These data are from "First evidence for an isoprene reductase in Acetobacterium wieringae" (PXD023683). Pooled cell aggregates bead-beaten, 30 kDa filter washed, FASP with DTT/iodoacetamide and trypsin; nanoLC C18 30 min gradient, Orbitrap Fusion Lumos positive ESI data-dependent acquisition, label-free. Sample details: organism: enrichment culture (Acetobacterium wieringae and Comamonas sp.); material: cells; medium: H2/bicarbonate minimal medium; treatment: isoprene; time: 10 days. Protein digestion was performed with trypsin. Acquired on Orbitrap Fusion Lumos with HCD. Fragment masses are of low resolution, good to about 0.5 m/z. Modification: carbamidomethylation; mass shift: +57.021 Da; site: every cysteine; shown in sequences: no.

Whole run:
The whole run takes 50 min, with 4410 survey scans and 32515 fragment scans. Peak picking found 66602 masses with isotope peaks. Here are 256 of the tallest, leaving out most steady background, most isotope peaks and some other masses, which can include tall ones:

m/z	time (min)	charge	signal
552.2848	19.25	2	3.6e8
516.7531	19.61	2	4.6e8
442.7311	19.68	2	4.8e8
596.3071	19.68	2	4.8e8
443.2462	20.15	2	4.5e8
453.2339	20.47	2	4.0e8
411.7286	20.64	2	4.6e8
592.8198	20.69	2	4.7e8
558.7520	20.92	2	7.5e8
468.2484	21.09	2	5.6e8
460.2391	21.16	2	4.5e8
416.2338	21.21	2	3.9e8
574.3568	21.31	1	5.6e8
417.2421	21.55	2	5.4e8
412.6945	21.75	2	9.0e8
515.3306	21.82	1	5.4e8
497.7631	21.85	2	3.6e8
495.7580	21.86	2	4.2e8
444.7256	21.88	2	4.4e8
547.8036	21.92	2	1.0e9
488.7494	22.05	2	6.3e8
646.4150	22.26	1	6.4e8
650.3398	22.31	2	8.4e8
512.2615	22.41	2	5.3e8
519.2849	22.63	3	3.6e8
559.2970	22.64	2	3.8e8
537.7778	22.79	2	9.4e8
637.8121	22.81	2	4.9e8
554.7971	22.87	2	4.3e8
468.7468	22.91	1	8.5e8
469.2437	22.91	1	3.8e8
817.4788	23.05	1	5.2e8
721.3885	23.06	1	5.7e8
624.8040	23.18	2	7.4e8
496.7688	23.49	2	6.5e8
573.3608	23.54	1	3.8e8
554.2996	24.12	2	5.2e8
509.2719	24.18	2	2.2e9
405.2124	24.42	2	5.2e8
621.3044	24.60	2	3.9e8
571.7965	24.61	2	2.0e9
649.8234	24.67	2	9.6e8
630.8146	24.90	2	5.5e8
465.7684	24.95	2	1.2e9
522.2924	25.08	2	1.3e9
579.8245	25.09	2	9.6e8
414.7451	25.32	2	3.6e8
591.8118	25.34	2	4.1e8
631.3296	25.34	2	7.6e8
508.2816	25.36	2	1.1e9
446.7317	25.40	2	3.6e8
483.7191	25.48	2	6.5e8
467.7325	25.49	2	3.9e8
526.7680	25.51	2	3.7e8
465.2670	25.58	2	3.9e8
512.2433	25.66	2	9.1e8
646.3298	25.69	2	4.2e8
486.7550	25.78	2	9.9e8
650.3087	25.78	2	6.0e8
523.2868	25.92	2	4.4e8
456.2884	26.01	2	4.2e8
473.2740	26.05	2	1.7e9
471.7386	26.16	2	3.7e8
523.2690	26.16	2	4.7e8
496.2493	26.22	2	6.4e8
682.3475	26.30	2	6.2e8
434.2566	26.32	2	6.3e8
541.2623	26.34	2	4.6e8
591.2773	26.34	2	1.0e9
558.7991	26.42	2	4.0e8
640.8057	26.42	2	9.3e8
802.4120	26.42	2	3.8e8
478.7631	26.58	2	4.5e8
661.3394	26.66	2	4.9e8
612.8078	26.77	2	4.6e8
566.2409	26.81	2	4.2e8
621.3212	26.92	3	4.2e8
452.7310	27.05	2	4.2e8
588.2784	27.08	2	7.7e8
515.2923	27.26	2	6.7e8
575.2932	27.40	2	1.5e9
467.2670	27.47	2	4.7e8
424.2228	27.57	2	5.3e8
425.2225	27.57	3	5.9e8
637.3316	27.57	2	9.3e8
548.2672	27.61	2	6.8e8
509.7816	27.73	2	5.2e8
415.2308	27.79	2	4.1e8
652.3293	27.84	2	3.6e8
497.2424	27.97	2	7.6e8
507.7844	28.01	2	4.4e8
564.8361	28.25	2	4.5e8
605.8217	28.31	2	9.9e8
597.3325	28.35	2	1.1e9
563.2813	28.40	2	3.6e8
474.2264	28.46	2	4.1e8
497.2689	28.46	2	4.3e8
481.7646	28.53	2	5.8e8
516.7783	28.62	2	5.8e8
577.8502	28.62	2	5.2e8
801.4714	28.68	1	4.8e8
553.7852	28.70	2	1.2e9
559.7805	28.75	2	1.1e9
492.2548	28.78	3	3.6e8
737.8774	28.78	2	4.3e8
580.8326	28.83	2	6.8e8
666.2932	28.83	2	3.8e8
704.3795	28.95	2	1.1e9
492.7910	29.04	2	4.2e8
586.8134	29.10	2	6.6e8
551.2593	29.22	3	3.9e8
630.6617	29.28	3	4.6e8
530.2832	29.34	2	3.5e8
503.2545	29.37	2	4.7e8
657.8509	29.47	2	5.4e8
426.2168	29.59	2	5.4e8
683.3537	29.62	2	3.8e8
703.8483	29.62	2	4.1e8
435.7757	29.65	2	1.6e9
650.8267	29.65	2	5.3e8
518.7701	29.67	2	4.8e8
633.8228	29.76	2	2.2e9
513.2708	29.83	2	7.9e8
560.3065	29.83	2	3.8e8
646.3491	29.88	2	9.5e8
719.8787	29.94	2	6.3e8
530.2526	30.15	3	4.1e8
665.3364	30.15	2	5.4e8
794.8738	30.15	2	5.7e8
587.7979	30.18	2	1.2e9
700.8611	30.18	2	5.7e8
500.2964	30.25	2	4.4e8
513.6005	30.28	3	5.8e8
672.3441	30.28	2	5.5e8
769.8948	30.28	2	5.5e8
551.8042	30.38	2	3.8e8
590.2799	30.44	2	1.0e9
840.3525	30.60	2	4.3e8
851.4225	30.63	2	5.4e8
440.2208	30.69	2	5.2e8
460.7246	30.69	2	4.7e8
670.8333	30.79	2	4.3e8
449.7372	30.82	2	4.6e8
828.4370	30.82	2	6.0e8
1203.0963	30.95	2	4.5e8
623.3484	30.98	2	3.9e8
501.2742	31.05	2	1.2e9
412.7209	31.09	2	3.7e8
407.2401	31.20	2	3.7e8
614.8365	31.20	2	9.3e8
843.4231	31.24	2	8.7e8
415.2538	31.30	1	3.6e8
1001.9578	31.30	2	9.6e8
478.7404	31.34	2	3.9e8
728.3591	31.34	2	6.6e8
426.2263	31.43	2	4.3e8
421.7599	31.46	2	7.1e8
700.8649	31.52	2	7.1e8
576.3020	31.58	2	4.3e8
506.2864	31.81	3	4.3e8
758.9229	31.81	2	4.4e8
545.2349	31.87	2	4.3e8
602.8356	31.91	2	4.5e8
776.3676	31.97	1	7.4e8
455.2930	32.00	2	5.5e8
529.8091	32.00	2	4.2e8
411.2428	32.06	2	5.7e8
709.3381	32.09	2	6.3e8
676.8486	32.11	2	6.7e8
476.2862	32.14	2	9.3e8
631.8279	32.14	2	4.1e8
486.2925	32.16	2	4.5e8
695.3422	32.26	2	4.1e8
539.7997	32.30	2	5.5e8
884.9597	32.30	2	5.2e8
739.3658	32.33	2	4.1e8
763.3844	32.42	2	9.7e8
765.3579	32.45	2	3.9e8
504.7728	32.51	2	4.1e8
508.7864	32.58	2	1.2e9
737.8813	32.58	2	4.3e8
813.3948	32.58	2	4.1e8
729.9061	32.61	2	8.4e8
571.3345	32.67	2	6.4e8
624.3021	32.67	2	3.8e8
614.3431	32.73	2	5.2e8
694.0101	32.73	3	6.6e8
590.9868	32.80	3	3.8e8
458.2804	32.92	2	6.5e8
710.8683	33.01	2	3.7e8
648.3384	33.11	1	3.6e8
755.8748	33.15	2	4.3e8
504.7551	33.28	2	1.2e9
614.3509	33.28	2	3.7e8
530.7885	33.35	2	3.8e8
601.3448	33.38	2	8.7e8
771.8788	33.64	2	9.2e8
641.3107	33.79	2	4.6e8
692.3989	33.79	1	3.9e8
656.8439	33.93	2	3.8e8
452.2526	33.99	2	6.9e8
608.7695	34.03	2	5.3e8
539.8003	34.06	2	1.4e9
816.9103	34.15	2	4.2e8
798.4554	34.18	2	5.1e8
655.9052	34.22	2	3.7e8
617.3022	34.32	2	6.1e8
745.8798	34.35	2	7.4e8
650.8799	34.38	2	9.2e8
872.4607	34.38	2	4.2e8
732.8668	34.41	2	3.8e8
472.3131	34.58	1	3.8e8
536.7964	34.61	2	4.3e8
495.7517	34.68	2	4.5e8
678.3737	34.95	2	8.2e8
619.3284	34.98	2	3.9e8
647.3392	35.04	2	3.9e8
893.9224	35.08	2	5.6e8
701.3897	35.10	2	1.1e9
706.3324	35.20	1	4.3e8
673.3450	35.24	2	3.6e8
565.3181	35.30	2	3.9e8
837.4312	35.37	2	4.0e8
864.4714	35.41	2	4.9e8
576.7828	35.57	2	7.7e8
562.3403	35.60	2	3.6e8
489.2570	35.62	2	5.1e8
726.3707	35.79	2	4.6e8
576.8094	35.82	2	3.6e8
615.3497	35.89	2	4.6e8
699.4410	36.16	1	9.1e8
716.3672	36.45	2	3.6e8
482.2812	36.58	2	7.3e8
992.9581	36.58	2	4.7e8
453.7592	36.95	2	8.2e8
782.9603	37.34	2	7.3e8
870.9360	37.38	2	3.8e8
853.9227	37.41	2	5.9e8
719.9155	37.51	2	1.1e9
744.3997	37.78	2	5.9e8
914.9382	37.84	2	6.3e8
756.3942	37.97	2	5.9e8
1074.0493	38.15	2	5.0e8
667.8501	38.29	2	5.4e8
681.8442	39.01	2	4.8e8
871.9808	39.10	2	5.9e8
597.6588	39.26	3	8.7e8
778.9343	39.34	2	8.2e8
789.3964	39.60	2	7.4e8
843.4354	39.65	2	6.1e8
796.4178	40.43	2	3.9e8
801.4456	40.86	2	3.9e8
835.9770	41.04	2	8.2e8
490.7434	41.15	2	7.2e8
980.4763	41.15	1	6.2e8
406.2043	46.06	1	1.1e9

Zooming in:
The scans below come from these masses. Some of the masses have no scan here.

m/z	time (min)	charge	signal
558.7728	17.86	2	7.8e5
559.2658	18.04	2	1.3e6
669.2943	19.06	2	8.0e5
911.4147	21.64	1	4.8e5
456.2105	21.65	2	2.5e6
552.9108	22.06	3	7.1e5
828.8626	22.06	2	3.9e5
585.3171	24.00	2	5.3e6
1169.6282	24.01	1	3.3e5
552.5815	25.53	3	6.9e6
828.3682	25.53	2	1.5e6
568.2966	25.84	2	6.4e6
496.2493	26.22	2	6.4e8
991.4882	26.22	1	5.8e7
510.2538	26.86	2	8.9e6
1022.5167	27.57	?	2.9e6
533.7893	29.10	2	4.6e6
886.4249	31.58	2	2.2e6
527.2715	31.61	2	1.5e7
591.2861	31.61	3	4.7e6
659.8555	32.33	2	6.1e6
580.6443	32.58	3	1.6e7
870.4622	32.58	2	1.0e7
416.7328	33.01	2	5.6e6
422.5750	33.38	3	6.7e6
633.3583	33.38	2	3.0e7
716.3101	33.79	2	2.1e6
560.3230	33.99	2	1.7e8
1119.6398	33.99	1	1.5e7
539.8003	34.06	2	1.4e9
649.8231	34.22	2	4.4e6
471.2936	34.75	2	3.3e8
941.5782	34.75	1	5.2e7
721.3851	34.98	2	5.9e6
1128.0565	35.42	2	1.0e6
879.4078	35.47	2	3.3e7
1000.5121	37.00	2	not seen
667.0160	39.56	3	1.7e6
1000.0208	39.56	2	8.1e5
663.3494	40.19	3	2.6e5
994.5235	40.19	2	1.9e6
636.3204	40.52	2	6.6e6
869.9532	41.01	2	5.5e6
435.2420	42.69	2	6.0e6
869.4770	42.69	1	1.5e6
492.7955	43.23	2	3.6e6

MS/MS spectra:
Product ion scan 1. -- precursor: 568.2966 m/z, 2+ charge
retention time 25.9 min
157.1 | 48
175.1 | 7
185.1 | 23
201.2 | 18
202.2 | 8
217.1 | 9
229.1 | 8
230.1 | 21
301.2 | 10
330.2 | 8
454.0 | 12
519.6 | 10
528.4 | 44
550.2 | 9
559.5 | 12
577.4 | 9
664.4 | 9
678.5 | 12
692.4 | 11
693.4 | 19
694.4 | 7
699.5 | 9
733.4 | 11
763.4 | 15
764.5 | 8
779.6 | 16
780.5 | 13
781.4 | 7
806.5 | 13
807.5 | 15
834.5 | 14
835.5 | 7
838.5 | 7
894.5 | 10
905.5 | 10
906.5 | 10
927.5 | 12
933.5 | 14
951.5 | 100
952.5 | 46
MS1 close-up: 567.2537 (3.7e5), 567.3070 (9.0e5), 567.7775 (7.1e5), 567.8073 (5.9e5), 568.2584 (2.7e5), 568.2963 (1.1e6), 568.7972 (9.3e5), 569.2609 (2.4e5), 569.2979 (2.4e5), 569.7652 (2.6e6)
Matched peaks:
  577.4 y_5
  678.5 y_6
  779.6 y_7
  894.5 y_8
  951.5 y_9
  185.1 b_2
  933.5 y_9-H2O
  157.1 a_2
  952.5 y_9 M+1
Call: ALGDTTSTEIK
Estimated confidence: firm

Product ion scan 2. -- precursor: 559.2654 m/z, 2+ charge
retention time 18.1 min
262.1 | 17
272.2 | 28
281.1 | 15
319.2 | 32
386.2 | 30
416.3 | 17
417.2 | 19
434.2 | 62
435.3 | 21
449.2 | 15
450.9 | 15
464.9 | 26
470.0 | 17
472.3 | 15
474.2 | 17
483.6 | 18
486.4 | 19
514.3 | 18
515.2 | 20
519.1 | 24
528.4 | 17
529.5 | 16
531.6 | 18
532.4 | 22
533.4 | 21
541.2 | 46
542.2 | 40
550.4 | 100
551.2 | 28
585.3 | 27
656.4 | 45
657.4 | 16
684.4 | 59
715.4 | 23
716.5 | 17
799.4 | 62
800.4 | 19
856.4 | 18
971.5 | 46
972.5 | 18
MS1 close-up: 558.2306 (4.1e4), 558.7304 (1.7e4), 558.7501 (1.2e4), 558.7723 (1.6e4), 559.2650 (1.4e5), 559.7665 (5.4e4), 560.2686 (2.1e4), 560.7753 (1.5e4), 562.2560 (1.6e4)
Matched peaks:
  262.1 y_2
  319.2 y_3
  434.2 y_4
  386.2 b_3
  514.3 b_4
  585.3 b_5
  684.4 b_6
  799.4 b_7
  856.4 b_8
  971.5 b_9
  417.2 y_4-NH3
  515.2 y_5-H2O
  715.4 y_7-NH3
  486.4 a_4 or b_9 2+
  550.4 prec-H2O 2+
  435.3 y_4 M+1
  800.4 b_7 M+1
  972.5 b_9 M+1
Call: RNDQAVN[+0.9840]GDK
Estimated confidence: firm

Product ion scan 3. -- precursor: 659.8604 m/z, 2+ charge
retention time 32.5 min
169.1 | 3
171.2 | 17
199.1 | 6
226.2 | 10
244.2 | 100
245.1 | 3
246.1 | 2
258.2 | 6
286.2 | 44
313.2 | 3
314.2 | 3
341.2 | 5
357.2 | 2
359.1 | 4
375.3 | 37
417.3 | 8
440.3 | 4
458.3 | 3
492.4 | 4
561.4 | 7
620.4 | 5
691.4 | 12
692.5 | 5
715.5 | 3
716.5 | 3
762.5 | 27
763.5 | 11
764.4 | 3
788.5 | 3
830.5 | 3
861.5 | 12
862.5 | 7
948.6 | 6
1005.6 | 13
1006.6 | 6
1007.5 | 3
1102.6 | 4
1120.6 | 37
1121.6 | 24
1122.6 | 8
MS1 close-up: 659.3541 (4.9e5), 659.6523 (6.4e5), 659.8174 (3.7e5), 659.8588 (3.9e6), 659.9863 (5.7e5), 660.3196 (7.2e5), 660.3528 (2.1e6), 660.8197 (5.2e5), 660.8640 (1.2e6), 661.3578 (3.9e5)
Matched peaks:
  492.4 y_4
  620.4 y_5
  691.4 y_6
  762.5 y_7
  861.5 y_8
  948.6 y_9
  1005.6 y_10
  1120.6 y_11
  199.1 b_2
  314.2 b_3
  458.3 b_5
  1102.6 y_11-H2O
  440.3 b_5-H2O
  171.2 a_2
  286.2 a_3
  692.5 y_6 M+1
  763.5 y_7 M+1
  862.5 y_8 M+1
  1006.6 y_10 M+1
  1121.6 y_11 M+1
Call: VVDGSVAAQFVAR
Estimated confidence: firm

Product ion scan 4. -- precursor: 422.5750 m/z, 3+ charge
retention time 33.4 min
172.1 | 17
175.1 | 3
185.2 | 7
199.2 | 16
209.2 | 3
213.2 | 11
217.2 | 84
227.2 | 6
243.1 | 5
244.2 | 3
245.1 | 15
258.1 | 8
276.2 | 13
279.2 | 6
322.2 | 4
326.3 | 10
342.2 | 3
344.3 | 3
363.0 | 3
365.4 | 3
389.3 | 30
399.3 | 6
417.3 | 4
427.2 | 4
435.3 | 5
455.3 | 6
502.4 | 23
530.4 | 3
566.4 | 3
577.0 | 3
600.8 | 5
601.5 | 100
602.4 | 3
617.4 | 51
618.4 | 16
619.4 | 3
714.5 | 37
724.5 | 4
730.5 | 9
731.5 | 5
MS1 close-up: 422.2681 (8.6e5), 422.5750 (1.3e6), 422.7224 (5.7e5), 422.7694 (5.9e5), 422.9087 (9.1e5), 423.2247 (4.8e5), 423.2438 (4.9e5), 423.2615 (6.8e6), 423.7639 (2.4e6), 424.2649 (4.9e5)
Matched peaks:
  245.1 y_4 2+
  427.2 y_7 2+
  577.0 y_10 2+
  185.2 b_2
  243.1 y_2-NH3
Call: IALDHIDEVIK
Estimated confidence: good

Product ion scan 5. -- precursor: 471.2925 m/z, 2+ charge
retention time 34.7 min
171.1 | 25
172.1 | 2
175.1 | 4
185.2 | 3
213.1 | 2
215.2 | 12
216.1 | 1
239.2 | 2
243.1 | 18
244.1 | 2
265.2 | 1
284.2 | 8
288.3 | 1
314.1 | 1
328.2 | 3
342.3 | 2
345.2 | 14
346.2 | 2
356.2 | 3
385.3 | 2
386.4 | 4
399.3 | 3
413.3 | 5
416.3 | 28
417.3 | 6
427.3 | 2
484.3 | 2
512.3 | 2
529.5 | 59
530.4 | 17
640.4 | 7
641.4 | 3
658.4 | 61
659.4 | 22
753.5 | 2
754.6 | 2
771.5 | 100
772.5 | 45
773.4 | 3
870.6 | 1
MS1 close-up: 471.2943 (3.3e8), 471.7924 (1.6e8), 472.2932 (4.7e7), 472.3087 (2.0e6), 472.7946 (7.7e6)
Matched peaks:
  175.1 y_1
  288.3 y_2
  345.2 y_3
  416.3 y_4
  529.5 y_5
  658.4 y_6
  771.5 y_7
  386.4 y_7 2+
  171.1 b_2
  284.2 b_3
  413.3 b_4
  328.2 y_3-NH3
  399.3 y_4-NH3
  512.3 y_5-NH3
  640.4 y_6-H2O
  753.5 y_7-H2O
  754.6 y_7-NH3
  417.3 y_4 M+1
  530.4 y_5 M+1
  659.4 y_6 M+1
  772.5 y_7 M+1
Call: AVLELAGIR
Estimated confidence: firm

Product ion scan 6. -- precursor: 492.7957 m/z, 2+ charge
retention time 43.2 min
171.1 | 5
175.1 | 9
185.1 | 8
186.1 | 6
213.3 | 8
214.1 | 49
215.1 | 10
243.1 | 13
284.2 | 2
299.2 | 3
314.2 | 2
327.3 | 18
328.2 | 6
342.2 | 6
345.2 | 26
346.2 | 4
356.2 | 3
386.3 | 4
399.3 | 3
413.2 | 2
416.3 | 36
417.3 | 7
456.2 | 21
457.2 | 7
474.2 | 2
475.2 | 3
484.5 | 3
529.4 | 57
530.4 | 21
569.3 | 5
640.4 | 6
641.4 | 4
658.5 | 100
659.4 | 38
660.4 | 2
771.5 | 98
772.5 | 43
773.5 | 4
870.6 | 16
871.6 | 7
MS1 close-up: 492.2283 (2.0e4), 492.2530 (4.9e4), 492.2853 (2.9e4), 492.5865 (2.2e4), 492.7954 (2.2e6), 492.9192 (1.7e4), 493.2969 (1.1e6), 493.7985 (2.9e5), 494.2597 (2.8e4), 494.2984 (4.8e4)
Relative to scan 5, the neutral mass is about 43.01 Da heavier. Shared peaks include scan 5's y_1, y_3, y_4, y_5, y_6, y_7 and y_7 2+. Shifted by that mass: that scan's b_2 to 214.1, b_3 to 327.3, b_4 to 456.2.
Matched peaks:
  175.1 y_1
  345.2 y_3
  416.3 y_4
  529.4 y_5
  658.5 y_6
  771.5 y_7
  386.3 y_7 2+
  870.6 y_8
  214.1 b_2
  327.3 b_3
  456.2 b_4
  569.3 b_5
  399.3 y_4-NH3
  299.2 a_3
  417.3 y_4 M+1
  457.2 b_4 M+1
  530.4 y_5 M+1
  659.4 y_6 M+1
  772.5 y_7 M+1
  871.6 y_8 M+1
Call: [+43.0058]-AVLELAGIR
Estimated confidence: fair

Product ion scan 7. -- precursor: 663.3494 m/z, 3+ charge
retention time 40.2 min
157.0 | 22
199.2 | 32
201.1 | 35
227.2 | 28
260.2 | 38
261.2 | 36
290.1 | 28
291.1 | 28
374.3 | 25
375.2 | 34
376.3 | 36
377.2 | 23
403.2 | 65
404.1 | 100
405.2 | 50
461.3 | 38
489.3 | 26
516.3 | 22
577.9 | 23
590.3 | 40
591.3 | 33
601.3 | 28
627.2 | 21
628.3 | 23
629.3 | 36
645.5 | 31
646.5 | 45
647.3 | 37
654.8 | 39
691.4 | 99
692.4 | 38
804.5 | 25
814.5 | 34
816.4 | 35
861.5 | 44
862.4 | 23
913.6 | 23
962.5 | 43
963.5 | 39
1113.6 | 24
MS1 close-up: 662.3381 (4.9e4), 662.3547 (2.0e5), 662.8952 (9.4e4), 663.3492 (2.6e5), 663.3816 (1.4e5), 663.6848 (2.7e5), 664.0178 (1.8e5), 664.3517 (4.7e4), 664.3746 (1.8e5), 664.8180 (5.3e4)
Matched peaks:
  461.3 y_4
  590.3 y_5
  691.4 y_6
  804.5 y_7
  861.5 y_8
  962.5 y_9
  227.2 b_2
  816.4 b_7
  913.6 b_8
  157.0 y_1-H2O
  577.9 y_11-H2O 2+
  199.2 a_2
  692.4 y_6 M+1
  862.4 y_8 M+1
Call: IITEMIDPLTGITEAQSR
Estimated confidence: firm

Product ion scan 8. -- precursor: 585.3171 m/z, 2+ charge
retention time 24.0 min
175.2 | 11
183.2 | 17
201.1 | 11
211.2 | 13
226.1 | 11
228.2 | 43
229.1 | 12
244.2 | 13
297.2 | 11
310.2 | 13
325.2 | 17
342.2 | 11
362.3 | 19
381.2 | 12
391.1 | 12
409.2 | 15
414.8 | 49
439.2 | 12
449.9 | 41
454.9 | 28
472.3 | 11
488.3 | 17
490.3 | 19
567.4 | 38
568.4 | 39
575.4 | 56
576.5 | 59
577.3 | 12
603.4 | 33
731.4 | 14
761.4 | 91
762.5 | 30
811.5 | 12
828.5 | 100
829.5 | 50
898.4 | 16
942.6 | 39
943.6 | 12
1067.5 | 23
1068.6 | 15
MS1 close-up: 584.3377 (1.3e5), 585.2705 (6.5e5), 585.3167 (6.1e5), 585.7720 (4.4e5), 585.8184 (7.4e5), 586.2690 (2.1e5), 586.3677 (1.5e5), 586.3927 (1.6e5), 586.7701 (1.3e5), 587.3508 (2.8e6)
Matched peaks:
  362.3 y_3
  490.3 y_4
  603.4 y_5
  731.4 y_6
  828.5 y_7
  414.8 y_7 2+
  942.6 y_8
  228.2 b_2
  342.2 b_3
  439.2 b_4
  567.4 b_5
  811.5 y_7-NH3
  211.2 b_2-NH3
  325.2 b_3-NH3
  576.5 prec-H2O 2+
  829.5 y_7 M+1
  943.6 y_8 M+1
Call: LNNPQLQNTK
Estimated confidence: firm

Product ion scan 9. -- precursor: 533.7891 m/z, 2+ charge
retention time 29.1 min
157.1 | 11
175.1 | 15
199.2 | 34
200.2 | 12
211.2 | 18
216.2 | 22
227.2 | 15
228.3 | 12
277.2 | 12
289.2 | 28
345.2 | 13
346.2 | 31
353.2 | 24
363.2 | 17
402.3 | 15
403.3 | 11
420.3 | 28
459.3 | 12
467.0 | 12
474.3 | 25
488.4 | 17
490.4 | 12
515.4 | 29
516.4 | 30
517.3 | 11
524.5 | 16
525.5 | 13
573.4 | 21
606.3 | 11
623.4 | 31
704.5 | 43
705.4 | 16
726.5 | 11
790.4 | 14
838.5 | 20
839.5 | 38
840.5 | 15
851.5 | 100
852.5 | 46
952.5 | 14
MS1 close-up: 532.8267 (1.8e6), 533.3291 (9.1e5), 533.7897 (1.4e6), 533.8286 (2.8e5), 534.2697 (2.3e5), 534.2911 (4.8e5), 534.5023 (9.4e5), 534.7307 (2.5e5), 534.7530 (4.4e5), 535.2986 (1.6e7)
Matched peaks:
  175.1 y_1
  474.3 y_4
  573.4 y_5
  704.5 y_6
  851.5 y_7
  490.4 y_8 2+
  216.2 b_2
  363.2 b_3
  157.1 y_1-H2O
  199.2 b_2-NH3
  345.2 b_3-H2O
  346.2 b_3-NH3
  705.4 y_6 M+1
  852.5 y_7 M+1
Call: SKFMVIGER
Estimated confidence: firm

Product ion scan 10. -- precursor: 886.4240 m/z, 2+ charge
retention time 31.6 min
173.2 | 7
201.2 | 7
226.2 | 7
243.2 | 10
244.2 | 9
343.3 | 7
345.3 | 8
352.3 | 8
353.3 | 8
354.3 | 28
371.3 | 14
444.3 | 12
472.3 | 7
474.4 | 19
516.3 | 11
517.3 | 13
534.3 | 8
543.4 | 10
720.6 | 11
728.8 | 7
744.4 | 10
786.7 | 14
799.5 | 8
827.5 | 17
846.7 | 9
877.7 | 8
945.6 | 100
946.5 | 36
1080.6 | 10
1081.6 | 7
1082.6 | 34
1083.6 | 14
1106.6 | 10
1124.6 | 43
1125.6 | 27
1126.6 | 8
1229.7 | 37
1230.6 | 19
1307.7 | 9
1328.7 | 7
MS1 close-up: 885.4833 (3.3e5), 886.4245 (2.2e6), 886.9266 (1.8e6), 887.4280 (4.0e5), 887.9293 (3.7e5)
Matched peaks:
  345.3 y_3
  474.4 y_4
  720.6 y_6
  945.6 y_8
  1082.6 y_9
  1229.7 y_10
  1328.7 y_11
  728.8 y_12 2+
  786.7 y_13 2+
  201.2 b_2
  444.3 b_4
  543.4 b_5
  827.5 b_7
  173.2 a_2
  877.7 prec-H2O 2+
  946.5 y_8 M+1
  1083.6 y_9 M+1
  1230.6 y_10 M+1
Call: TVDQVFHPQMDEGLR
Estimated confidence: firm

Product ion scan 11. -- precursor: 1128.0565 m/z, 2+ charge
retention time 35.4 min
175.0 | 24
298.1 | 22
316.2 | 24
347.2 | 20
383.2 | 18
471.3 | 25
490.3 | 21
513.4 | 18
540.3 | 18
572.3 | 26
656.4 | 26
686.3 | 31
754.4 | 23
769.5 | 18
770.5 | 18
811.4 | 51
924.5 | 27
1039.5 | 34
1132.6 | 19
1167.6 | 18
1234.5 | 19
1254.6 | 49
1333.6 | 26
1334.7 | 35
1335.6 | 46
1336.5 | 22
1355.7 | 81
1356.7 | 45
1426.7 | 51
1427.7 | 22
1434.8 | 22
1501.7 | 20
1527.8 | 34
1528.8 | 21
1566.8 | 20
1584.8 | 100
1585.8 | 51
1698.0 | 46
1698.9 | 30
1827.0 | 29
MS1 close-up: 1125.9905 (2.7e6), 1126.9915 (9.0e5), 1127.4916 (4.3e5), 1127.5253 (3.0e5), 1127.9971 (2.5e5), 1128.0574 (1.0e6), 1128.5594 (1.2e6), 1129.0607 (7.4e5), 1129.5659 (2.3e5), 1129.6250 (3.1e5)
Matched peaks:
  175.0 y_1
  490.3 y_4
  754.4 y_6
  811.4 y_7
  924.5 y_8
  1039.5 y_9
  1167.6 y_10
  1254.6 y_11
  1355.7 y_12
  1426.7 y_13
  1527.8 y_14
  1584.8 y_15
  1698.0 y_16
  1827.0 y_17
  316.2 b_3
  1501.7 b_15
  1566.8 y_15-H2O
  298.1 b_3-H2O
  540.3 b_5-H2O
  1356.7 y_12 M+1
  1528.8 y_14 M+1
  1585.8 y_15 M+1
  1698.9 y_16 M+1
Call: LDSIELGTATSQDIGTYTVDR
Estimated confidence: firm

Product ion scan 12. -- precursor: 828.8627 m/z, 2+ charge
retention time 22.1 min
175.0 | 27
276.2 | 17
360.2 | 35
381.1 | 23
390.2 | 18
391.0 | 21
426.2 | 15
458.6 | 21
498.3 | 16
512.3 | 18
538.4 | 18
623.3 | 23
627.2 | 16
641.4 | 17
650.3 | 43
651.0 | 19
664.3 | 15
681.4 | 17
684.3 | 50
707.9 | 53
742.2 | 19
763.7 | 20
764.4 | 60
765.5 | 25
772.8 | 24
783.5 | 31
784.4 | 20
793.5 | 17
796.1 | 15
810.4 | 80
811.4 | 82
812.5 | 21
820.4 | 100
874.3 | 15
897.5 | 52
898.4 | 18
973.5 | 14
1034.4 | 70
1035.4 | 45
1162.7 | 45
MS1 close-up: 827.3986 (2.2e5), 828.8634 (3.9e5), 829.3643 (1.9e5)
Matched peaks:
  175.0 y_1
  498.3 y_3
  627.2 y_4
  684.3 y_5
  783.5 y_6
  897.5 y_7
  1034.4 y_8
  1162.7 y_9
  650.3 y_10 2+
  707.9 y_11 2+
  623.3 b_5
  874.3 b_7
  973.5 b_8
  641.4 y_10-H2O 2+
  742.2 b_12 2+ or b_6-H2O
  784.4 y_6 M+1
  898.4 y_7 M+1
  1035.4 y_8 M+1
Call: IEDHQHNVGECYR
Estimated confidence: firm

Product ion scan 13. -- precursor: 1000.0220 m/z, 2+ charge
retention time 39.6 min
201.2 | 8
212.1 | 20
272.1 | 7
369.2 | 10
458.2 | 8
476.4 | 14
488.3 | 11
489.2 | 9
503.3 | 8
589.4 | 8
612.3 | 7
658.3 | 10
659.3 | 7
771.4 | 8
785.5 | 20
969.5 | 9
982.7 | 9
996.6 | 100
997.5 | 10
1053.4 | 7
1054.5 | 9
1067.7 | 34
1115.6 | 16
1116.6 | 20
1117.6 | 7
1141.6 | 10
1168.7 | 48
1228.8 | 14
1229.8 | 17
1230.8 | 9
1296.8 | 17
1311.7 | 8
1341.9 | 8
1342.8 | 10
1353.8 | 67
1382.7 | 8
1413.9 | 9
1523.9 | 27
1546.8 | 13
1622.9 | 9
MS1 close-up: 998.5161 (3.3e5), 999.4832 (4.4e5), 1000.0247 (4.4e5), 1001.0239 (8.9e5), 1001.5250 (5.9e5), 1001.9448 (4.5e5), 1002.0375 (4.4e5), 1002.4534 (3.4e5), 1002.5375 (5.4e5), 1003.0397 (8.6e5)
Matched peaks:
  488.3 y_5
  1115.6 y_11
  1228.8 y_12
  1341.9 y_13
  201.2 b_2
  458.2 b_5
  996.6 y_10-H2O
  1523.9 y_15-H2O
  369.2 b_4-H2O
  658.3 b_7 or y_7
Call: AEGEAEAIITVQEAVANGVK
Estimated confidence: good

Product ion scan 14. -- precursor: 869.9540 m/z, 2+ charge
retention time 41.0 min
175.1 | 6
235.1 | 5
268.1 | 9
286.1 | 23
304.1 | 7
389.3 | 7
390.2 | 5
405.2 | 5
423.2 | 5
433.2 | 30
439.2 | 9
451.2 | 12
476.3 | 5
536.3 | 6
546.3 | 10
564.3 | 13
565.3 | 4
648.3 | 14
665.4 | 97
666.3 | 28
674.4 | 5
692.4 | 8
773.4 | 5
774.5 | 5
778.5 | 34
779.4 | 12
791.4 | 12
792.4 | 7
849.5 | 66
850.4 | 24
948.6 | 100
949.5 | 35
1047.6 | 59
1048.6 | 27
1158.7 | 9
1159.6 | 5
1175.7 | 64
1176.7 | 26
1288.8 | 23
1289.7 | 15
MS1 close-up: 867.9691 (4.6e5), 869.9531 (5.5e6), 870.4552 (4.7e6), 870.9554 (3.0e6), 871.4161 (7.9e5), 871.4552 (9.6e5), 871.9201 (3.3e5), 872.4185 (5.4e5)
Matched peaks:
  175.1 y_1
  439.2 y_3
  665.4 y_5
  778.5 y_6
  849.5 y_7
  948.6 y_8
  1047.6 y_9
  1175.7 y_10
  1288.8 y_11
  304.1 b_3
  451.2 b_4
  564.3 b_5
  692.4 b_6
  791.4 b_7
  648.3 y_5-NH3
  1158.7 y_10-NH3
  286.1 b_3-H2O
  433.2 b_4-H2O
  546.3 b_5-H2O
  674.4 b_6-H2O
  773.4 b_7-H2O
  423.2 a_4
  536.3 a_5
  565.3 b_5 M+1
  666.3 y_5 M+1
  779.4 y_6 M+1
  792.4 b_7 M+1
  850.4 y_7 M+1
  949.5 y_8 M+1
  1048.6 y_9 M+1
  1159.6 y_10-NH3 M+1
  1176.7 y_10 M+1
  1289.7 y_11 M+1
Call: DTSFLQVVAIPEYTR
Estimated confidence: firm

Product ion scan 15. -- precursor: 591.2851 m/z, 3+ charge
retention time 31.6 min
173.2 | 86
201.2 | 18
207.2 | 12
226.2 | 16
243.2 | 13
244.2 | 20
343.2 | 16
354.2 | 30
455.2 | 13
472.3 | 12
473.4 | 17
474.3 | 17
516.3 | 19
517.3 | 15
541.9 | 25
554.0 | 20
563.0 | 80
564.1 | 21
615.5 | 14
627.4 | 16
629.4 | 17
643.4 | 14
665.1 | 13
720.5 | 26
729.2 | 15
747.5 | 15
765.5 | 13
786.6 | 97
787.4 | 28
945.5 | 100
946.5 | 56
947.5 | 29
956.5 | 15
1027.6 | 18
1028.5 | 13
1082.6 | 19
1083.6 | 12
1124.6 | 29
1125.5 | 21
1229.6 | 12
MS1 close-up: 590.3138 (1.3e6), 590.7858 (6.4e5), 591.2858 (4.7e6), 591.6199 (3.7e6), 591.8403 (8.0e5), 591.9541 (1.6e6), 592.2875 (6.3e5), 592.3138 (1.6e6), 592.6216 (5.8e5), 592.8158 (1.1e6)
The same neutral mass as scan 10, at another charge and at about the same time. Shared peaks include that scan's b_2, y_4, y_6, y_8, y_9, y_10, y_12 2+ and y_13 2+.
Matched peaks:
  474.3 y_4
  720.5 y_6
  945.5 y_8
  473.4 y_8 2+
  1082.6 y_9
  541.9 y_9 2+
  1229.6 y_10
  615.5 y_10 2+
  665.1 y_11 2+
  729.2 y_12 2+
  786.6 y_13 2+
  201.2 b_2
  173.2 a_2
  946.5 y_8 M+1
  1083.6 y_9 M+1
Call: TVDQVFHPQMDEGLR
Estimated confidence: firm

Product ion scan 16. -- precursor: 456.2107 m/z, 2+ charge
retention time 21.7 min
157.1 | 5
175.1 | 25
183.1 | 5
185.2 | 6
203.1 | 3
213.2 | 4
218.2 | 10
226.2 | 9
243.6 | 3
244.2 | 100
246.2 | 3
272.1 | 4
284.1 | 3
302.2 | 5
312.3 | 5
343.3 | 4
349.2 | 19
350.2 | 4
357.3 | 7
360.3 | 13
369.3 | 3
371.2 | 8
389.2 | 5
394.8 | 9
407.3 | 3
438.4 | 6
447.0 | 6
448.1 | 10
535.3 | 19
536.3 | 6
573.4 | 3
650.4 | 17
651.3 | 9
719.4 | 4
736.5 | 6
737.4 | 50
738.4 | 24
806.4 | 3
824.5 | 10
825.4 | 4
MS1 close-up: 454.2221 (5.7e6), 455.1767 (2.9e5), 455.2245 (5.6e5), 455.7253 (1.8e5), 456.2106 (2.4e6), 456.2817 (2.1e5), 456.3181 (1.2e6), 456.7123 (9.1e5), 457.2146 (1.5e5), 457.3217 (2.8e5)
Matched peaks:
  218.2 y_2
  349.2 y_3
  535.3 y_5
  650.4 y_6
  737.4 y_7
  369.3 y_7 2+
  824.5 y_8
  175.1 b_2
  719.4 y_7-H2O
  360.3 y_7-H2O 2+
  806.4 y_8-H2O
  157.1 b_2-H2O
  244.2 b_3-H2O
  350.2 y_3 M+1
  536.3 y_5 M+1
  651.3 y_6 M+1
  738.4 y_7 M+1
  825.4 y_8 M+1
Call: SSSDSVMAK
Estimated confidence: firm

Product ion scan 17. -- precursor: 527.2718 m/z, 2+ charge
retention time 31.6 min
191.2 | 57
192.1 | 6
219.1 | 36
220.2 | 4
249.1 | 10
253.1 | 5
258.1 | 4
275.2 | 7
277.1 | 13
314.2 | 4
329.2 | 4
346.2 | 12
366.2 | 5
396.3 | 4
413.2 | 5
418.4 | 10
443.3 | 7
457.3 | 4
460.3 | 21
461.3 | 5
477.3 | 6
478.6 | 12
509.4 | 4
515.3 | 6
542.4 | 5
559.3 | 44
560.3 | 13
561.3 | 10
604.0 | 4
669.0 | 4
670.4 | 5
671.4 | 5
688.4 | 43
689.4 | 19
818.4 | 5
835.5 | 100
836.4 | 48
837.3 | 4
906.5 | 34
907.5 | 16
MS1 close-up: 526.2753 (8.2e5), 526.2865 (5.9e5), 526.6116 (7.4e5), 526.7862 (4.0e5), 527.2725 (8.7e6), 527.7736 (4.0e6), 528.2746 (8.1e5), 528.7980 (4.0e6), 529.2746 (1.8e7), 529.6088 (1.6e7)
Matched peaks:
  275.2 y_2
  346.2 y_3
  460.3 y_4
  559.3 y_5
  688.4 y_6
  835.5 y_7
  418.4 y_7 2+
  906.5 y_8
  219.1 b_2
  366.2 b_3
  907.5 b_8
  258.1 y_2-NH3
  329.2 y_3-NH3
  443.3 y_4-NH3
  542.4 y_5-NH3
  670.4 y_6-H2O
  671.4 y_6-NH3
  818.4 y_7-NH3
  477.3 b_4-H2O
  191.2 a_2
  461.3 y_4 M+1
  560.3 y_5 M+1
  689.4 y_6 M+1
  836.4 y_7 M+1
Call: FAFEVNAQK
Estimated confidence: firm

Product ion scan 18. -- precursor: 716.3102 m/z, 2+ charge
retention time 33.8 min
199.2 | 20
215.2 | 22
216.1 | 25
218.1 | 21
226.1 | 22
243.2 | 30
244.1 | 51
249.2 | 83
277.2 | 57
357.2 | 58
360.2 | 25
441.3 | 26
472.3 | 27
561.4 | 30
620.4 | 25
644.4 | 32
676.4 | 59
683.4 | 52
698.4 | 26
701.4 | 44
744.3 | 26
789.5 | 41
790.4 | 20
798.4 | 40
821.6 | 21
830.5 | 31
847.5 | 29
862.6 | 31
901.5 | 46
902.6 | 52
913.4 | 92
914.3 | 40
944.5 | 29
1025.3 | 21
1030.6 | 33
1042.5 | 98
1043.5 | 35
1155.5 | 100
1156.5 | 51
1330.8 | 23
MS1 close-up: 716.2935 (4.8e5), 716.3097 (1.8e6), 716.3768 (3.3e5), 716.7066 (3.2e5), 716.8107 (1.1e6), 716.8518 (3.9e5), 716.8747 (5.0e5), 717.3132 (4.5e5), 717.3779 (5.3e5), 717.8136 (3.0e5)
Matched peaks: no ion series assigned
Call: no reliable match

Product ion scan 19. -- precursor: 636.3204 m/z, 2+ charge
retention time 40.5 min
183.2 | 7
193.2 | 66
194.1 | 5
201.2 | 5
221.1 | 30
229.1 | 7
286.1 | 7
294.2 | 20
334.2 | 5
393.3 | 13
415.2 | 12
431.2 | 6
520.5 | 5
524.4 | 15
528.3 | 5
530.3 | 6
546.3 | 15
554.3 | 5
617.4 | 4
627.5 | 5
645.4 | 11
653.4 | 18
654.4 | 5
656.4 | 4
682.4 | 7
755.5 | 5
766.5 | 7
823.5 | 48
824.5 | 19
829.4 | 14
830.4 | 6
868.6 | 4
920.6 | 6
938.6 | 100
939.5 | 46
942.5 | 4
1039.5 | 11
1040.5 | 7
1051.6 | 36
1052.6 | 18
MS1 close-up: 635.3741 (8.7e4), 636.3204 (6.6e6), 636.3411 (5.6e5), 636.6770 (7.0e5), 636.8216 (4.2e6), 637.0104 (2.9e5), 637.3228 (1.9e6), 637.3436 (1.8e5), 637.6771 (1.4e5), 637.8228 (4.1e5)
Matched peaks:
  294.2 y_2
  393.3 y_3
  524.4 y_4
  653.4 y_5
  766.5 y_6
  823.5 y_7
  938.6 y_8
  1051.6 y_9
  221.1 b_2
  334.2 b_3
  920.6 y_8-H2O
  431.2 b_4-H2O
  193.2 a_2
  627.5 prec-H2O 2+
  654.4 y_5 M+1
  824.5 y_7 M+1
  939.5 y_8 M+1
  1052.6 y_9 M+1
Call: GYIDGLEMVFK
Estimated confidence: firm

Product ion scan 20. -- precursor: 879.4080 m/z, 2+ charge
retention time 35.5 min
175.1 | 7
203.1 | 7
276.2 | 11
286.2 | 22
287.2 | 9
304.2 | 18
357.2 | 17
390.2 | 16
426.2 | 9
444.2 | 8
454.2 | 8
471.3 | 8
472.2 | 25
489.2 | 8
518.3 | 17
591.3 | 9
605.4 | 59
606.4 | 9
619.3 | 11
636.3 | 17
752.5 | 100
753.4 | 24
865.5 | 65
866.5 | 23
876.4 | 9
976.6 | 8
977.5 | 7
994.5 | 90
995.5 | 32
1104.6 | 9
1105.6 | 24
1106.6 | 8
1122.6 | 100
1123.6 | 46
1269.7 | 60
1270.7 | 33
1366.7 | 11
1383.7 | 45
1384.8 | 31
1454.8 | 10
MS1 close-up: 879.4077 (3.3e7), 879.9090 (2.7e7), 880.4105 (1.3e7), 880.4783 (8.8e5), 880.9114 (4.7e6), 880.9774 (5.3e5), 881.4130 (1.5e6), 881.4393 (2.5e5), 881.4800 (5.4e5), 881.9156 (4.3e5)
Matched peaks:
  390.2 y_3
  518.3 y_4
  605.4 y_5
  752.5 y_6
  865.5 y_7
  994.5 y_8
  1122.6 y_9
  1269.7 y_10
  1383.7 y_11
  1454.8 y_12
  203.1 b_2
  304.2 b_3
  489.2 b_5
  636.3 b_6
  976.6 y_8-H2O
  1104.6 y_9-H2O
  1105.6 y_9-NH3
  1366.7 y_11-NH3
  286.2 b_3-H2O
  357.2 b_4-H2O
  471.3 b_5-H2O
  472.2 b_5-NH3
  619.3 b_6-NH3
  876.4 b_8-NH3
  276.2 y_2 or a_3
  606.4 y_5 M+1
  753.4 y_6 M+1
  866.5 y_7 M+1
  995.5 y_8 M+1
  1106.6 y_9-NH3 M+1
  1123.6 y_9 M+1
  1270.7 y_10 M+1
  1384.8 y_11 M+1
Call: SDTANFQEIFSQNTR
Estimated confidence: firm

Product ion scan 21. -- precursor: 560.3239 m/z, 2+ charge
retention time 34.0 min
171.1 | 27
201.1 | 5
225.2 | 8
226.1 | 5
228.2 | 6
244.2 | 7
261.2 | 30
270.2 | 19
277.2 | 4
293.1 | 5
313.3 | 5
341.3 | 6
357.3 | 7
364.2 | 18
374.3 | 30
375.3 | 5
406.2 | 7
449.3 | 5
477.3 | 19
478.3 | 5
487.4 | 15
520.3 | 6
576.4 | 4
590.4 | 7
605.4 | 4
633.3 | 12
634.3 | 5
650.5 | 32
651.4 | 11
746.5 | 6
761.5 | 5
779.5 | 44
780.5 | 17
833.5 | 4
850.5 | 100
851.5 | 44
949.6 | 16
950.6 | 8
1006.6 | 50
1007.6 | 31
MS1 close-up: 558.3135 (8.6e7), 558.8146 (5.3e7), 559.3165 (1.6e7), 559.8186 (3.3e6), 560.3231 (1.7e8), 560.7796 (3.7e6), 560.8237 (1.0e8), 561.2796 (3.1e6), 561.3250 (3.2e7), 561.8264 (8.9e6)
Matched peaks:
  261.2 y_2
  374.3 y_3
  487.4 y_4
  650.5 y_5
  779.5 y_6
  850.5 y_7
  949.6 y_8
  1006.6 y_9
  171.1 b_2
  270.2 b_3
  341.3 b_4
  633.3 b_6
  746.5 b_7
  244.2 y_2-NH3
  357.3 y_3-NH3
  761.5 y_6-H2O
  833.5 y_7-NH3
  313.3 a_4
  605.4 a_6
  375.3 y_3 M+1
  634.3 b_6 M+1
  651.4 y_5 M+1
  780.5 y_6 M+1
  851.5 y_7 M+1
  950.6 y_8 M+1
  1007.6 y_9 M+1
Call: LGVAEYIINK
Estimated confidence: firm

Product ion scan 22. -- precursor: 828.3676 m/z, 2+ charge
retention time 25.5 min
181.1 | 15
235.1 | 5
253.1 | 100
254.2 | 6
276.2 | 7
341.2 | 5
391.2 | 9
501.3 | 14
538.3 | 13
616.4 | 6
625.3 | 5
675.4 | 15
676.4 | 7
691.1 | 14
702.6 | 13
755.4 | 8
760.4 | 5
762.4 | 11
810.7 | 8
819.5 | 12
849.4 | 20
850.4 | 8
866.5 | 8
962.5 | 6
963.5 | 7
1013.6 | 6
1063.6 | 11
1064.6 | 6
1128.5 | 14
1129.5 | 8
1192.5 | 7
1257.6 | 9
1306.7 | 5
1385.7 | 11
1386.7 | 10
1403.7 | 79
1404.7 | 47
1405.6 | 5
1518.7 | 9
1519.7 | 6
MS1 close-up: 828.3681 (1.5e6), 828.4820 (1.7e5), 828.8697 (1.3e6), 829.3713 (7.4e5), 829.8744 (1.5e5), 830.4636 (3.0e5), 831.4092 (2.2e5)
Matched peaks:
  276.2 y_2
  391.2 y_3
  538.3 y_4
  675.4 y_5
  762.4 y_6
  849.4 y_7
  962.5 y_8
  1063.6 y_9
  1192.5 y_10
  1306.7 y_11
  1403.7 y_12
  702.6 y_12 2+
  1518.7 y_13
  253.1 b_2
  691.1 b_12 2+
  755.4 b_13 2+
  1385.7 y_12-H2O
  235.1 b_2-H2O
  963.5 b_9-H2O
  866.5 a_8
  819.5 prec-H2O 2+
  850.4 y_7 M+1
  1064.6 y_9 M+1
  1404.7 y_12 M+1
  1519.7 y_13 M+1
Call: HDPNETISSHFDEK
Estimated confidence: firm

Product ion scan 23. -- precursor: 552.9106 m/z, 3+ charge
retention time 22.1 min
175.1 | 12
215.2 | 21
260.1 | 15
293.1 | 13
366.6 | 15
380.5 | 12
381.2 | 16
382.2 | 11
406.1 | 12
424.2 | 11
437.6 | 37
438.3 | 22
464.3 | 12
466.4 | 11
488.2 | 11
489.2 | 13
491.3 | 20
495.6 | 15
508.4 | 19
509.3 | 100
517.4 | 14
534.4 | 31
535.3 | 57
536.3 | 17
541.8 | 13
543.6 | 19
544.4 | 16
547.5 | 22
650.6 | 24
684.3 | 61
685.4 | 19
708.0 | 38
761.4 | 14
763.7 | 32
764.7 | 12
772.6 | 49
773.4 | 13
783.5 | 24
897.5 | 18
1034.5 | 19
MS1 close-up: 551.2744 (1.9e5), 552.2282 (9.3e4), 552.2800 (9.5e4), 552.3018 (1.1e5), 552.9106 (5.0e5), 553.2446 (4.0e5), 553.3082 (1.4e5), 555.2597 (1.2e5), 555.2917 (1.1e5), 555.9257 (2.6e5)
Same neutral mass as scan 12, in a different charge state and at about the same time. Shared peaks include scan 12's y_1, y_5, y_6, y_7, y_8, y_10 2+ and y_11 2+.
Matched peaks:
  175.1 y_1
  684.3 y_5
  783.5 y_6
  897.5 y_7
  1034.5 y_8
  650.6 y_10 2+
  708.0 y_11 2+
  772.6 y_12 2+
  437.6 b_7 2+
  215.2 a_2
  685.4 y_5 M+1
Call: IEDHQHNVGECYR
Estimated confidence: firm

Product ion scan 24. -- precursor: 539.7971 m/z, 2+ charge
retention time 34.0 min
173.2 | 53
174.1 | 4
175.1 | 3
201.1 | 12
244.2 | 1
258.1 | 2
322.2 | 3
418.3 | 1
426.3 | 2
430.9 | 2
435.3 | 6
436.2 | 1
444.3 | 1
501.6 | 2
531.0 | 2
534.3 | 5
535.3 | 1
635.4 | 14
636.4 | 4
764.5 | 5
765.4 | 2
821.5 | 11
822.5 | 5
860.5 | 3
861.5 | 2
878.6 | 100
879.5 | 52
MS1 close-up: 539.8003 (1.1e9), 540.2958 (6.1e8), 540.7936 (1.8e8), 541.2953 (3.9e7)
Matched peaks:
  322.2 y_2
  435.3 y_3
  534.3 y_4
  635.4 y_5
  764.5 y_6
  821.5 y_7
  878.6 y_8
  201.1 b_2
  258.1 b_3
  444.3 b_5
  418.3 y_3-NH3
  860.5 y_8-H2O
  430.9 y_8-H2O 2+
  426.3 b_5-H2O
  173.2 a_2
  531.0 prec-H2O 2+
  436.2 y_3 M+1
  535.3 y_4 M+1
  636.4 y_5 M+1
  765.4 y_6 M+1
  822.5 y_7 M+1
  879.5 y_8 M+1
Call: SLGGETVLFR
Estimated confidence: firm

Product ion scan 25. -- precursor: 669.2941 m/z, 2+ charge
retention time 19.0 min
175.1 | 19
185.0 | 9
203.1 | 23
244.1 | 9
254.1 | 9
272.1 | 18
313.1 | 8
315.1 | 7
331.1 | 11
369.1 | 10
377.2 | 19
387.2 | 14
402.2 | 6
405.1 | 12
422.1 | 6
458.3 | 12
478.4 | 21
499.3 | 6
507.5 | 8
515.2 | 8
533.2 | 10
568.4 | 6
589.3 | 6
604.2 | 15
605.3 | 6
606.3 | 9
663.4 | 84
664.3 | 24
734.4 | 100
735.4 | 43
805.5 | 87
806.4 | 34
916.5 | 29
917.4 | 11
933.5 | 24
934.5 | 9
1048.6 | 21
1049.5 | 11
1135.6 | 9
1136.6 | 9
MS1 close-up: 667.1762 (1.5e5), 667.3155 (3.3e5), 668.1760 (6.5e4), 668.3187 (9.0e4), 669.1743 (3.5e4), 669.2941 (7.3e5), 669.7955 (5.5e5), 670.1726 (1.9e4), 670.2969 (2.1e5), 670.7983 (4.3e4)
Matched peaks:
  377.2 y_3
  478.4 y_4
  606.3 y_5
  663.4 y_6
  734.4 y_7
  805.5 y_8
  933.5 y_9
  1048.6 y_10
  1135.6 y_11
  568.4 y_11 2+
  203.1 b_2
  405.1 b_4
  533.2 b_5
  604.2 b_6
  589.3 y_5-NH3
  916.5 y_9-NH3
  458.3 y_9-H2O 2+
  185.0 b_2-H2O
  272.1 b_3-H2O
  387.2 b_4-H2O
  515.2 b_5-H2O
  175.1 a_2
  605.3 b_6 M+1
  664.3 y_6 M+1
  735.4 y_7 M+1
  806.4 y_8 M+1
  917.4 y_9-NH3 M+1
  934.5 y_9 M+1
  1049.5 y_10 M+1
Call: DSSDQAAGQTTEK
Estimated confidence: firm

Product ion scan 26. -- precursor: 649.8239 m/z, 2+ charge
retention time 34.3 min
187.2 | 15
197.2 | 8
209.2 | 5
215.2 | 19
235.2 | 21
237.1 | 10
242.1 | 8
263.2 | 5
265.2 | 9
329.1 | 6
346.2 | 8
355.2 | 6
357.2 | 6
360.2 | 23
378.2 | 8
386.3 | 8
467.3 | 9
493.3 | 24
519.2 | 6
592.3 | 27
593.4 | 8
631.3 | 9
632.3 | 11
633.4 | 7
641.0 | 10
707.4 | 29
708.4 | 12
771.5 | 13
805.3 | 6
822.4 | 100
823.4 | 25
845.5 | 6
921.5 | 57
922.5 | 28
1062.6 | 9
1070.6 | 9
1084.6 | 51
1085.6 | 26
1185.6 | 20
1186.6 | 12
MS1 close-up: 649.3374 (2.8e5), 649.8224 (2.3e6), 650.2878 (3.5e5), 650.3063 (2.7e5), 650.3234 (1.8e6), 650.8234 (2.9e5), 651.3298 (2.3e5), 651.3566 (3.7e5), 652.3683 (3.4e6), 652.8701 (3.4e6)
Matched peaks:
  346.2 y_3
  493.3 y_4
  822.4 y_7
  921.5 y_8
  1084.6 y_9
  1185.6 y_10
  215.2 b_2
  378.2 b_3
  329.1 y_3-NH3
  805.3 y_7-NH3
  197.2 b_2-H2O
  360.2 b_3-H2O
  187.2 a_2
  592.3 y_5 or b_5
  707.4 y_6 or b_6
  641.0 prec-H2O 2+
  823.4 y_7 M+1
  922.5 y_8 M+1
  1085.6 y_9 M+1
  1186.6 y_10 M+1
Call: LTYVDDVFNGR
Estimated confidence: firm

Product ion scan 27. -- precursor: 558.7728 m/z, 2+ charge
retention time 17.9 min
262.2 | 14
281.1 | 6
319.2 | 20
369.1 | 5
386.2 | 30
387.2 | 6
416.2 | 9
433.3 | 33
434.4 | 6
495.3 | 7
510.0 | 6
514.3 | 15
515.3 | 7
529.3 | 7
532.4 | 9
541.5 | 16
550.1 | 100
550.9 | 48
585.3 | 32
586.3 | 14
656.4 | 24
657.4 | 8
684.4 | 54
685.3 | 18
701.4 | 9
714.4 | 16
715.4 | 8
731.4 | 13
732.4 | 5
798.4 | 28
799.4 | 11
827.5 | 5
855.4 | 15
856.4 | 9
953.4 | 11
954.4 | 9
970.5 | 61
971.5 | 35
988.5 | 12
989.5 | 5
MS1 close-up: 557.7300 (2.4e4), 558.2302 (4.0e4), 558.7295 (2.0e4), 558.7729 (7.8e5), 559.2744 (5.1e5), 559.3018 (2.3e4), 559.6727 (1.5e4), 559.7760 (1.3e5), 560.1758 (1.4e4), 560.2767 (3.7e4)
Compared with scan 2, this peptide measures about 0.99 Da lighter. Shared peaks include that scan's b_3, b_5, b_6, y_2 and y_3.
Matched peaks:
  262.2 y_2
  319.2 y_3
  433.3 y_4
  532.4 y_5
  731.4 y_7
  386.2 b_3
  585.3 b_5
  684.4 b_6
  798.4 b_7
  855.4 b_8
  970.5 b_9
  416.2 y_4-NH3
  714.4 y_7-NH3
  369.1 b_3-NH3
  953.4 b_9-NH3
  656.4 a_6
  827.5 a_8
  514.3 b_4 or y_5-H2O
  550.1 prec-H2O 2+
  387.2 b_3 M+1
  434.4 y_4 M+1
  685.3 b_6 M+1
  715.4 y_7-NH3 M+1
  732.4 y_7 M+1
  799.4 b_7 M+1
  856.4 b_8 M+1
  954.4 b_9-NH3 M+1
  971.5 b_9 M+1
Call: RNDQAVNGDK
Estimated confidence: firm

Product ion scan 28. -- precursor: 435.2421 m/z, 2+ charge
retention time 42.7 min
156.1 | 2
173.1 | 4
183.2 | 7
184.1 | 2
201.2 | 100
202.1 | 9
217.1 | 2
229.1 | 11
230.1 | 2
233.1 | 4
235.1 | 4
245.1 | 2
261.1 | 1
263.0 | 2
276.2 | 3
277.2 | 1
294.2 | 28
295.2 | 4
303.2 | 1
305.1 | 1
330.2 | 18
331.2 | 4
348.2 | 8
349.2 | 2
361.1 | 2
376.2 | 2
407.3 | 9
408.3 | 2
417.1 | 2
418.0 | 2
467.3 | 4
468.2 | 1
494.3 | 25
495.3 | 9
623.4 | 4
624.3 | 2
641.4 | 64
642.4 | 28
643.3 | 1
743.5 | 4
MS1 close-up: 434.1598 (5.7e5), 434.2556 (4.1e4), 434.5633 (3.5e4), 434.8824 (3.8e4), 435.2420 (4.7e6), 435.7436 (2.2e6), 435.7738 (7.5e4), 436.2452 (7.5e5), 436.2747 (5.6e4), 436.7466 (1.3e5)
Matched peaks:
  294.2 y_2
  407.3 y_3
  494.3 y_4
  641.4 y_5
  229.1 b_2
  376.2 b_3
  276.2 y_2-H2O
  623.4 y_5-H2O
  201.2 a_2
  348.2 a_3
  408.3 y_3 M+1
  495.3 y_4 M+1
  642.4 y_5 M+1
Call: DLFSLFK
Estimated confidence: good

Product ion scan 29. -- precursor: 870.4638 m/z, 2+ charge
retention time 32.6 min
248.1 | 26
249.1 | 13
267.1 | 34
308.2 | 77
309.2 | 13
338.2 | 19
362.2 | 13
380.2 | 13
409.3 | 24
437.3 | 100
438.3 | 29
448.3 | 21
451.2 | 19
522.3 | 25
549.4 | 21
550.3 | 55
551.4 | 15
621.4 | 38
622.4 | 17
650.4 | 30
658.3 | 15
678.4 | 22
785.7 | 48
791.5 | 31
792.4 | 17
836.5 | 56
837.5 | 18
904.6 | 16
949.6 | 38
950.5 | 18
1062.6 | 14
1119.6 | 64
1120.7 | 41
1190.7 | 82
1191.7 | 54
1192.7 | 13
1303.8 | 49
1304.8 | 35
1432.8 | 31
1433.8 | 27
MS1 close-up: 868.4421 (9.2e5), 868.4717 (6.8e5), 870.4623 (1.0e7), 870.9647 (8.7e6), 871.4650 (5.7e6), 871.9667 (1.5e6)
Matched peaks:
  248.1 y_2
  448.3 y_4
  549.4 y_5
  650.4 y_6
  836.5 y_8
  949.6 y_9
  1062.6 y_10
  1119.6 y_11
  1190.7 y_12
  1303.8 y_13
  1432.8 y_14
  785.7 y_15 2+
  308.2 b_3
  437.3 b_4
  550.3 b_5
  621.4 b_6
  678.4 b_7
  791.5 b_8
  904.6 b_9
  409.3 a_4
  522.3 a_5
  438.3 b_4 M+1
  551.4 b_5 M+1
  622.4 b_6 M+1
  792.4 b_8 M+1
  837.5 y_8 M+1
  950.5 y_9 M+1
  1120.7 y_11 M+1
  1304.8 y_13 M+1
  1433.8 y_14 M+1
Call: VAHEIAGLLGETTAETK
Estimated confidence: firm

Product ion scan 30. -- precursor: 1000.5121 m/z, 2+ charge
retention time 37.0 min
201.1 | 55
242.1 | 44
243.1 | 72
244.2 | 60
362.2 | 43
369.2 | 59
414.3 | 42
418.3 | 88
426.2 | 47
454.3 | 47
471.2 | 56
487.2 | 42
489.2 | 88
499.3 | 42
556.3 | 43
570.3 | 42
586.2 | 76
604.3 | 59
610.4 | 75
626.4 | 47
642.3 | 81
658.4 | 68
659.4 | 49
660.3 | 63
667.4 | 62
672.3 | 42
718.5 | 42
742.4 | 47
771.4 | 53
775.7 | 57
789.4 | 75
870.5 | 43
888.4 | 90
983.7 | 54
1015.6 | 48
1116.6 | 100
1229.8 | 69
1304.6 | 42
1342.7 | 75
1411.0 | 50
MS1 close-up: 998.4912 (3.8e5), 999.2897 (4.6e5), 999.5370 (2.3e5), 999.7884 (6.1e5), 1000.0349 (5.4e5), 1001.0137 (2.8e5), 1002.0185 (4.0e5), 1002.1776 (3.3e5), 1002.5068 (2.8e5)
Matched peaks:
  418.3 y_4
  489.2 y_5
  659.4 y_7
  1015.6 y_10
  1116.6 y_11
  1229.8 y_12
  1342.7 y_13
  201.1 b_2
  658.4 b_7
  771.4 b_8
  369.2 b_4-H2O
Call: AEGEAEAIITVQEAVAN[+0.9840]GVK
Estimated confidence: fair

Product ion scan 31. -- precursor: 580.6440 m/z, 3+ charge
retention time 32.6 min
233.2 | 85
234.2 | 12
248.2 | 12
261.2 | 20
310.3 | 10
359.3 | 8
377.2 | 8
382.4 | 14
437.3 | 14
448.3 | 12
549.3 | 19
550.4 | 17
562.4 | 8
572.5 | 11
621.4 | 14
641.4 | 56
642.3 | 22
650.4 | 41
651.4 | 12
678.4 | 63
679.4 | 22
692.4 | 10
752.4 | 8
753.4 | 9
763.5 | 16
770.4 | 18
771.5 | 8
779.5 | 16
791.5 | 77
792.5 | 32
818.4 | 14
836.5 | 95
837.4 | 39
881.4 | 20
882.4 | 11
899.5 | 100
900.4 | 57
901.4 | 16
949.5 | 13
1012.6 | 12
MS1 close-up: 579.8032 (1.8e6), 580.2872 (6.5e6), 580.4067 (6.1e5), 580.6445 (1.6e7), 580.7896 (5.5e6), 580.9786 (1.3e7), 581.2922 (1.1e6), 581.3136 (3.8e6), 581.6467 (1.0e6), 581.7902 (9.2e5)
Same neutral mass as scan 29, at another charge and at about the same time. The peaks in common include that scan's b_7, b_8, y_2, y_4, y_5, y_6, y_8 and y_9.
Matched peaks:
  248.2 y_2
  377.2 y_3
  448.3 y_4
  549.3 y_5
  650.4 y_6
  779.5 y_7
  836.5 y_8
  949.5 y_9
  437.3 b_4
  621.4 b_6
  678.4 b_7
  791.5 b_8
  359.3 y_3-H2O
  818.4 y_8-H2O
  651.4 y_6 M+1
  679.4 b_7 M+1
  792.5 b_8 M+1
  837.4 y_8 M+1
Call: VAHEIAGLLGETTAETK
Estimated confidence: firm

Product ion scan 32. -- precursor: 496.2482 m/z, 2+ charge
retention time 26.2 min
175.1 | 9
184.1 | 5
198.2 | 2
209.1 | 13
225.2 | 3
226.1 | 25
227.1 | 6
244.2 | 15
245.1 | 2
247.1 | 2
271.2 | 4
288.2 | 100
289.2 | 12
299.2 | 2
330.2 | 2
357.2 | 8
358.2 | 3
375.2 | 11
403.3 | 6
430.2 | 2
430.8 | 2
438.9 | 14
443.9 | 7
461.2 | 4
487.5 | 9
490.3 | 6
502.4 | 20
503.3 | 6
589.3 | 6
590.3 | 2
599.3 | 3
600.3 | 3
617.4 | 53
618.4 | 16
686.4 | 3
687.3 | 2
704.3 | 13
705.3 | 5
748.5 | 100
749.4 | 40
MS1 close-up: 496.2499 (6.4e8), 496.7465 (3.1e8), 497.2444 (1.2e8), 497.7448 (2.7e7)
Matched peaks:
  175.1 y_1
  288.2 y_2
  403.3 y_3
  502.4 y_4
  617.4 y_5
  748.5 y_6
  438.9 y_7 2+
  244.2 b_2
  375.2 b_3
  490.3 b_4
  589.3 b_5
  704.3 b_6
  271.2 y_2-NH3
  599.3 y_5-H2O
  226.1 b_2-H2O
  357.2 b_3-H2O
  686.4 b_6-H2O
  487.5 prec-H2O 2+
  503.3 y_4 M+1
  590.3 b_5 M+1
  618.4 y_5 M+1
  705.3 b_6 M+1
  749.4 y_6 M+1
Call: DKMDVDIR
Estimated confidence: firm

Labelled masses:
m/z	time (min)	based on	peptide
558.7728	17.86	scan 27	RNDQAVNGDK
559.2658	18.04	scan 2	RNDQAVN[+0.9840]GDK
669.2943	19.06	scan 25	DSSDQAAGQTTEK
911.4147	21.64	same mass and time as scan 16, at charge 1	SSSDSVMAK
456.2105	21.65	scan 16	SSSDSVMAK
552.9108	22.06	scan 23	IEDHQHNVGECYR
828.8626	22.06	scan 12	IEDHQHNVGECYR
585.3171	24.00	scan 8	LNNPQLQNTK
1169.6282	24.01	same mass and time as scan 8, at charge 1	LNNPQLQNTK
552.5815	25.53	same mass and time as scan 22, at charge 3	HDPNETISSHFDEK
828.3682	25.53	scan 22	HDPNETISSHFDEK
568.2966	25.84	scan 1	ALGDTTSTEIK
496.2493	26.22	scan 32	DKMDVDIR
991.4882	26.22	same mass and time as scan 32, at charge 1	DKMDVDIR
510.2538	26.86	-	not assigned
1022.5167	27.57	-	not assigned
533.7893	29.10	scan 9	SKFMVIGER
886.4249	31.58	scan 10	TVDQVFHPQMDEGLR
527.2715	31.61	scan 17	FAFEVNAQK
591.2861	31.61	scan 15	TVDQVFHPQMDEGLR
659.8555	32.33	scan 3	VVDGSVAAQFVAR
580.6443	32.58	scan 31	VAHEIAGLLGETTAETK
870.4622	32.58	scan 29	VAHEIAGLLGETTAETK
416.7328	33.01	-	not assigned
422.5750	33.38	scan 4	IALDHIDEVIK
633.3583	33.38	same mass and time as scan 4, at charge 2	IALDHIDEVIK
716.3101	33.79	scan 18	not assigned
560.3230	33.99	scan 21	LGVAEYIINK
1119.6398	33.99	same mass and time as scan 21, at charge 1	LGVAEYIINK
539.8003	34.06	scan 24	SLGGETVLFR
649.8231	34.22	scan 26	LTYVDDVFNGR
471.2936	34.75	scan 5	AVLELAGIR
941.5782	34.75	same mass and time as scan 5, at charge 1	AVLELAGIR
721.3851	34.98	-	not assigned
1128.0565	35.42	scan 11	LDSIELGTATSQDIGTYTVDR
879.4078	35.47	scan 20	SDTANFQEIFSQNTR
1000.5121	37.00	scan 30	AEGEAEAIITVQEAVAN[+0.9840]GVK (uncertain)
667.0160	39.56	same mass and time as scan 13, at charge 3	AEGEAEAIITVQEAVANGVK
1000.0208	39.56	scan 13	AEGEAEAIITVQEAVANGVK
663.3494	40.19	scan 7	IITEMIDPLTGITEAQSR
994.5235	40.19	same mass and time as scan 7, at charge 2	IITEMIDPLTGITEAQSR
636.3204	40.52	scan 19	GYIDGLEMVFK
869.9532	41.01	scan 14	DTSFLQVVAIPEYTR
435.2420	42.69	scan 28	DLFSLFK
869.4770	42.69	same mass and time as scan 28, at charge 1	DLFSLFK
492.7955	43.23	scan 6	[+43.0058]-AVLELAGIR (uncertain)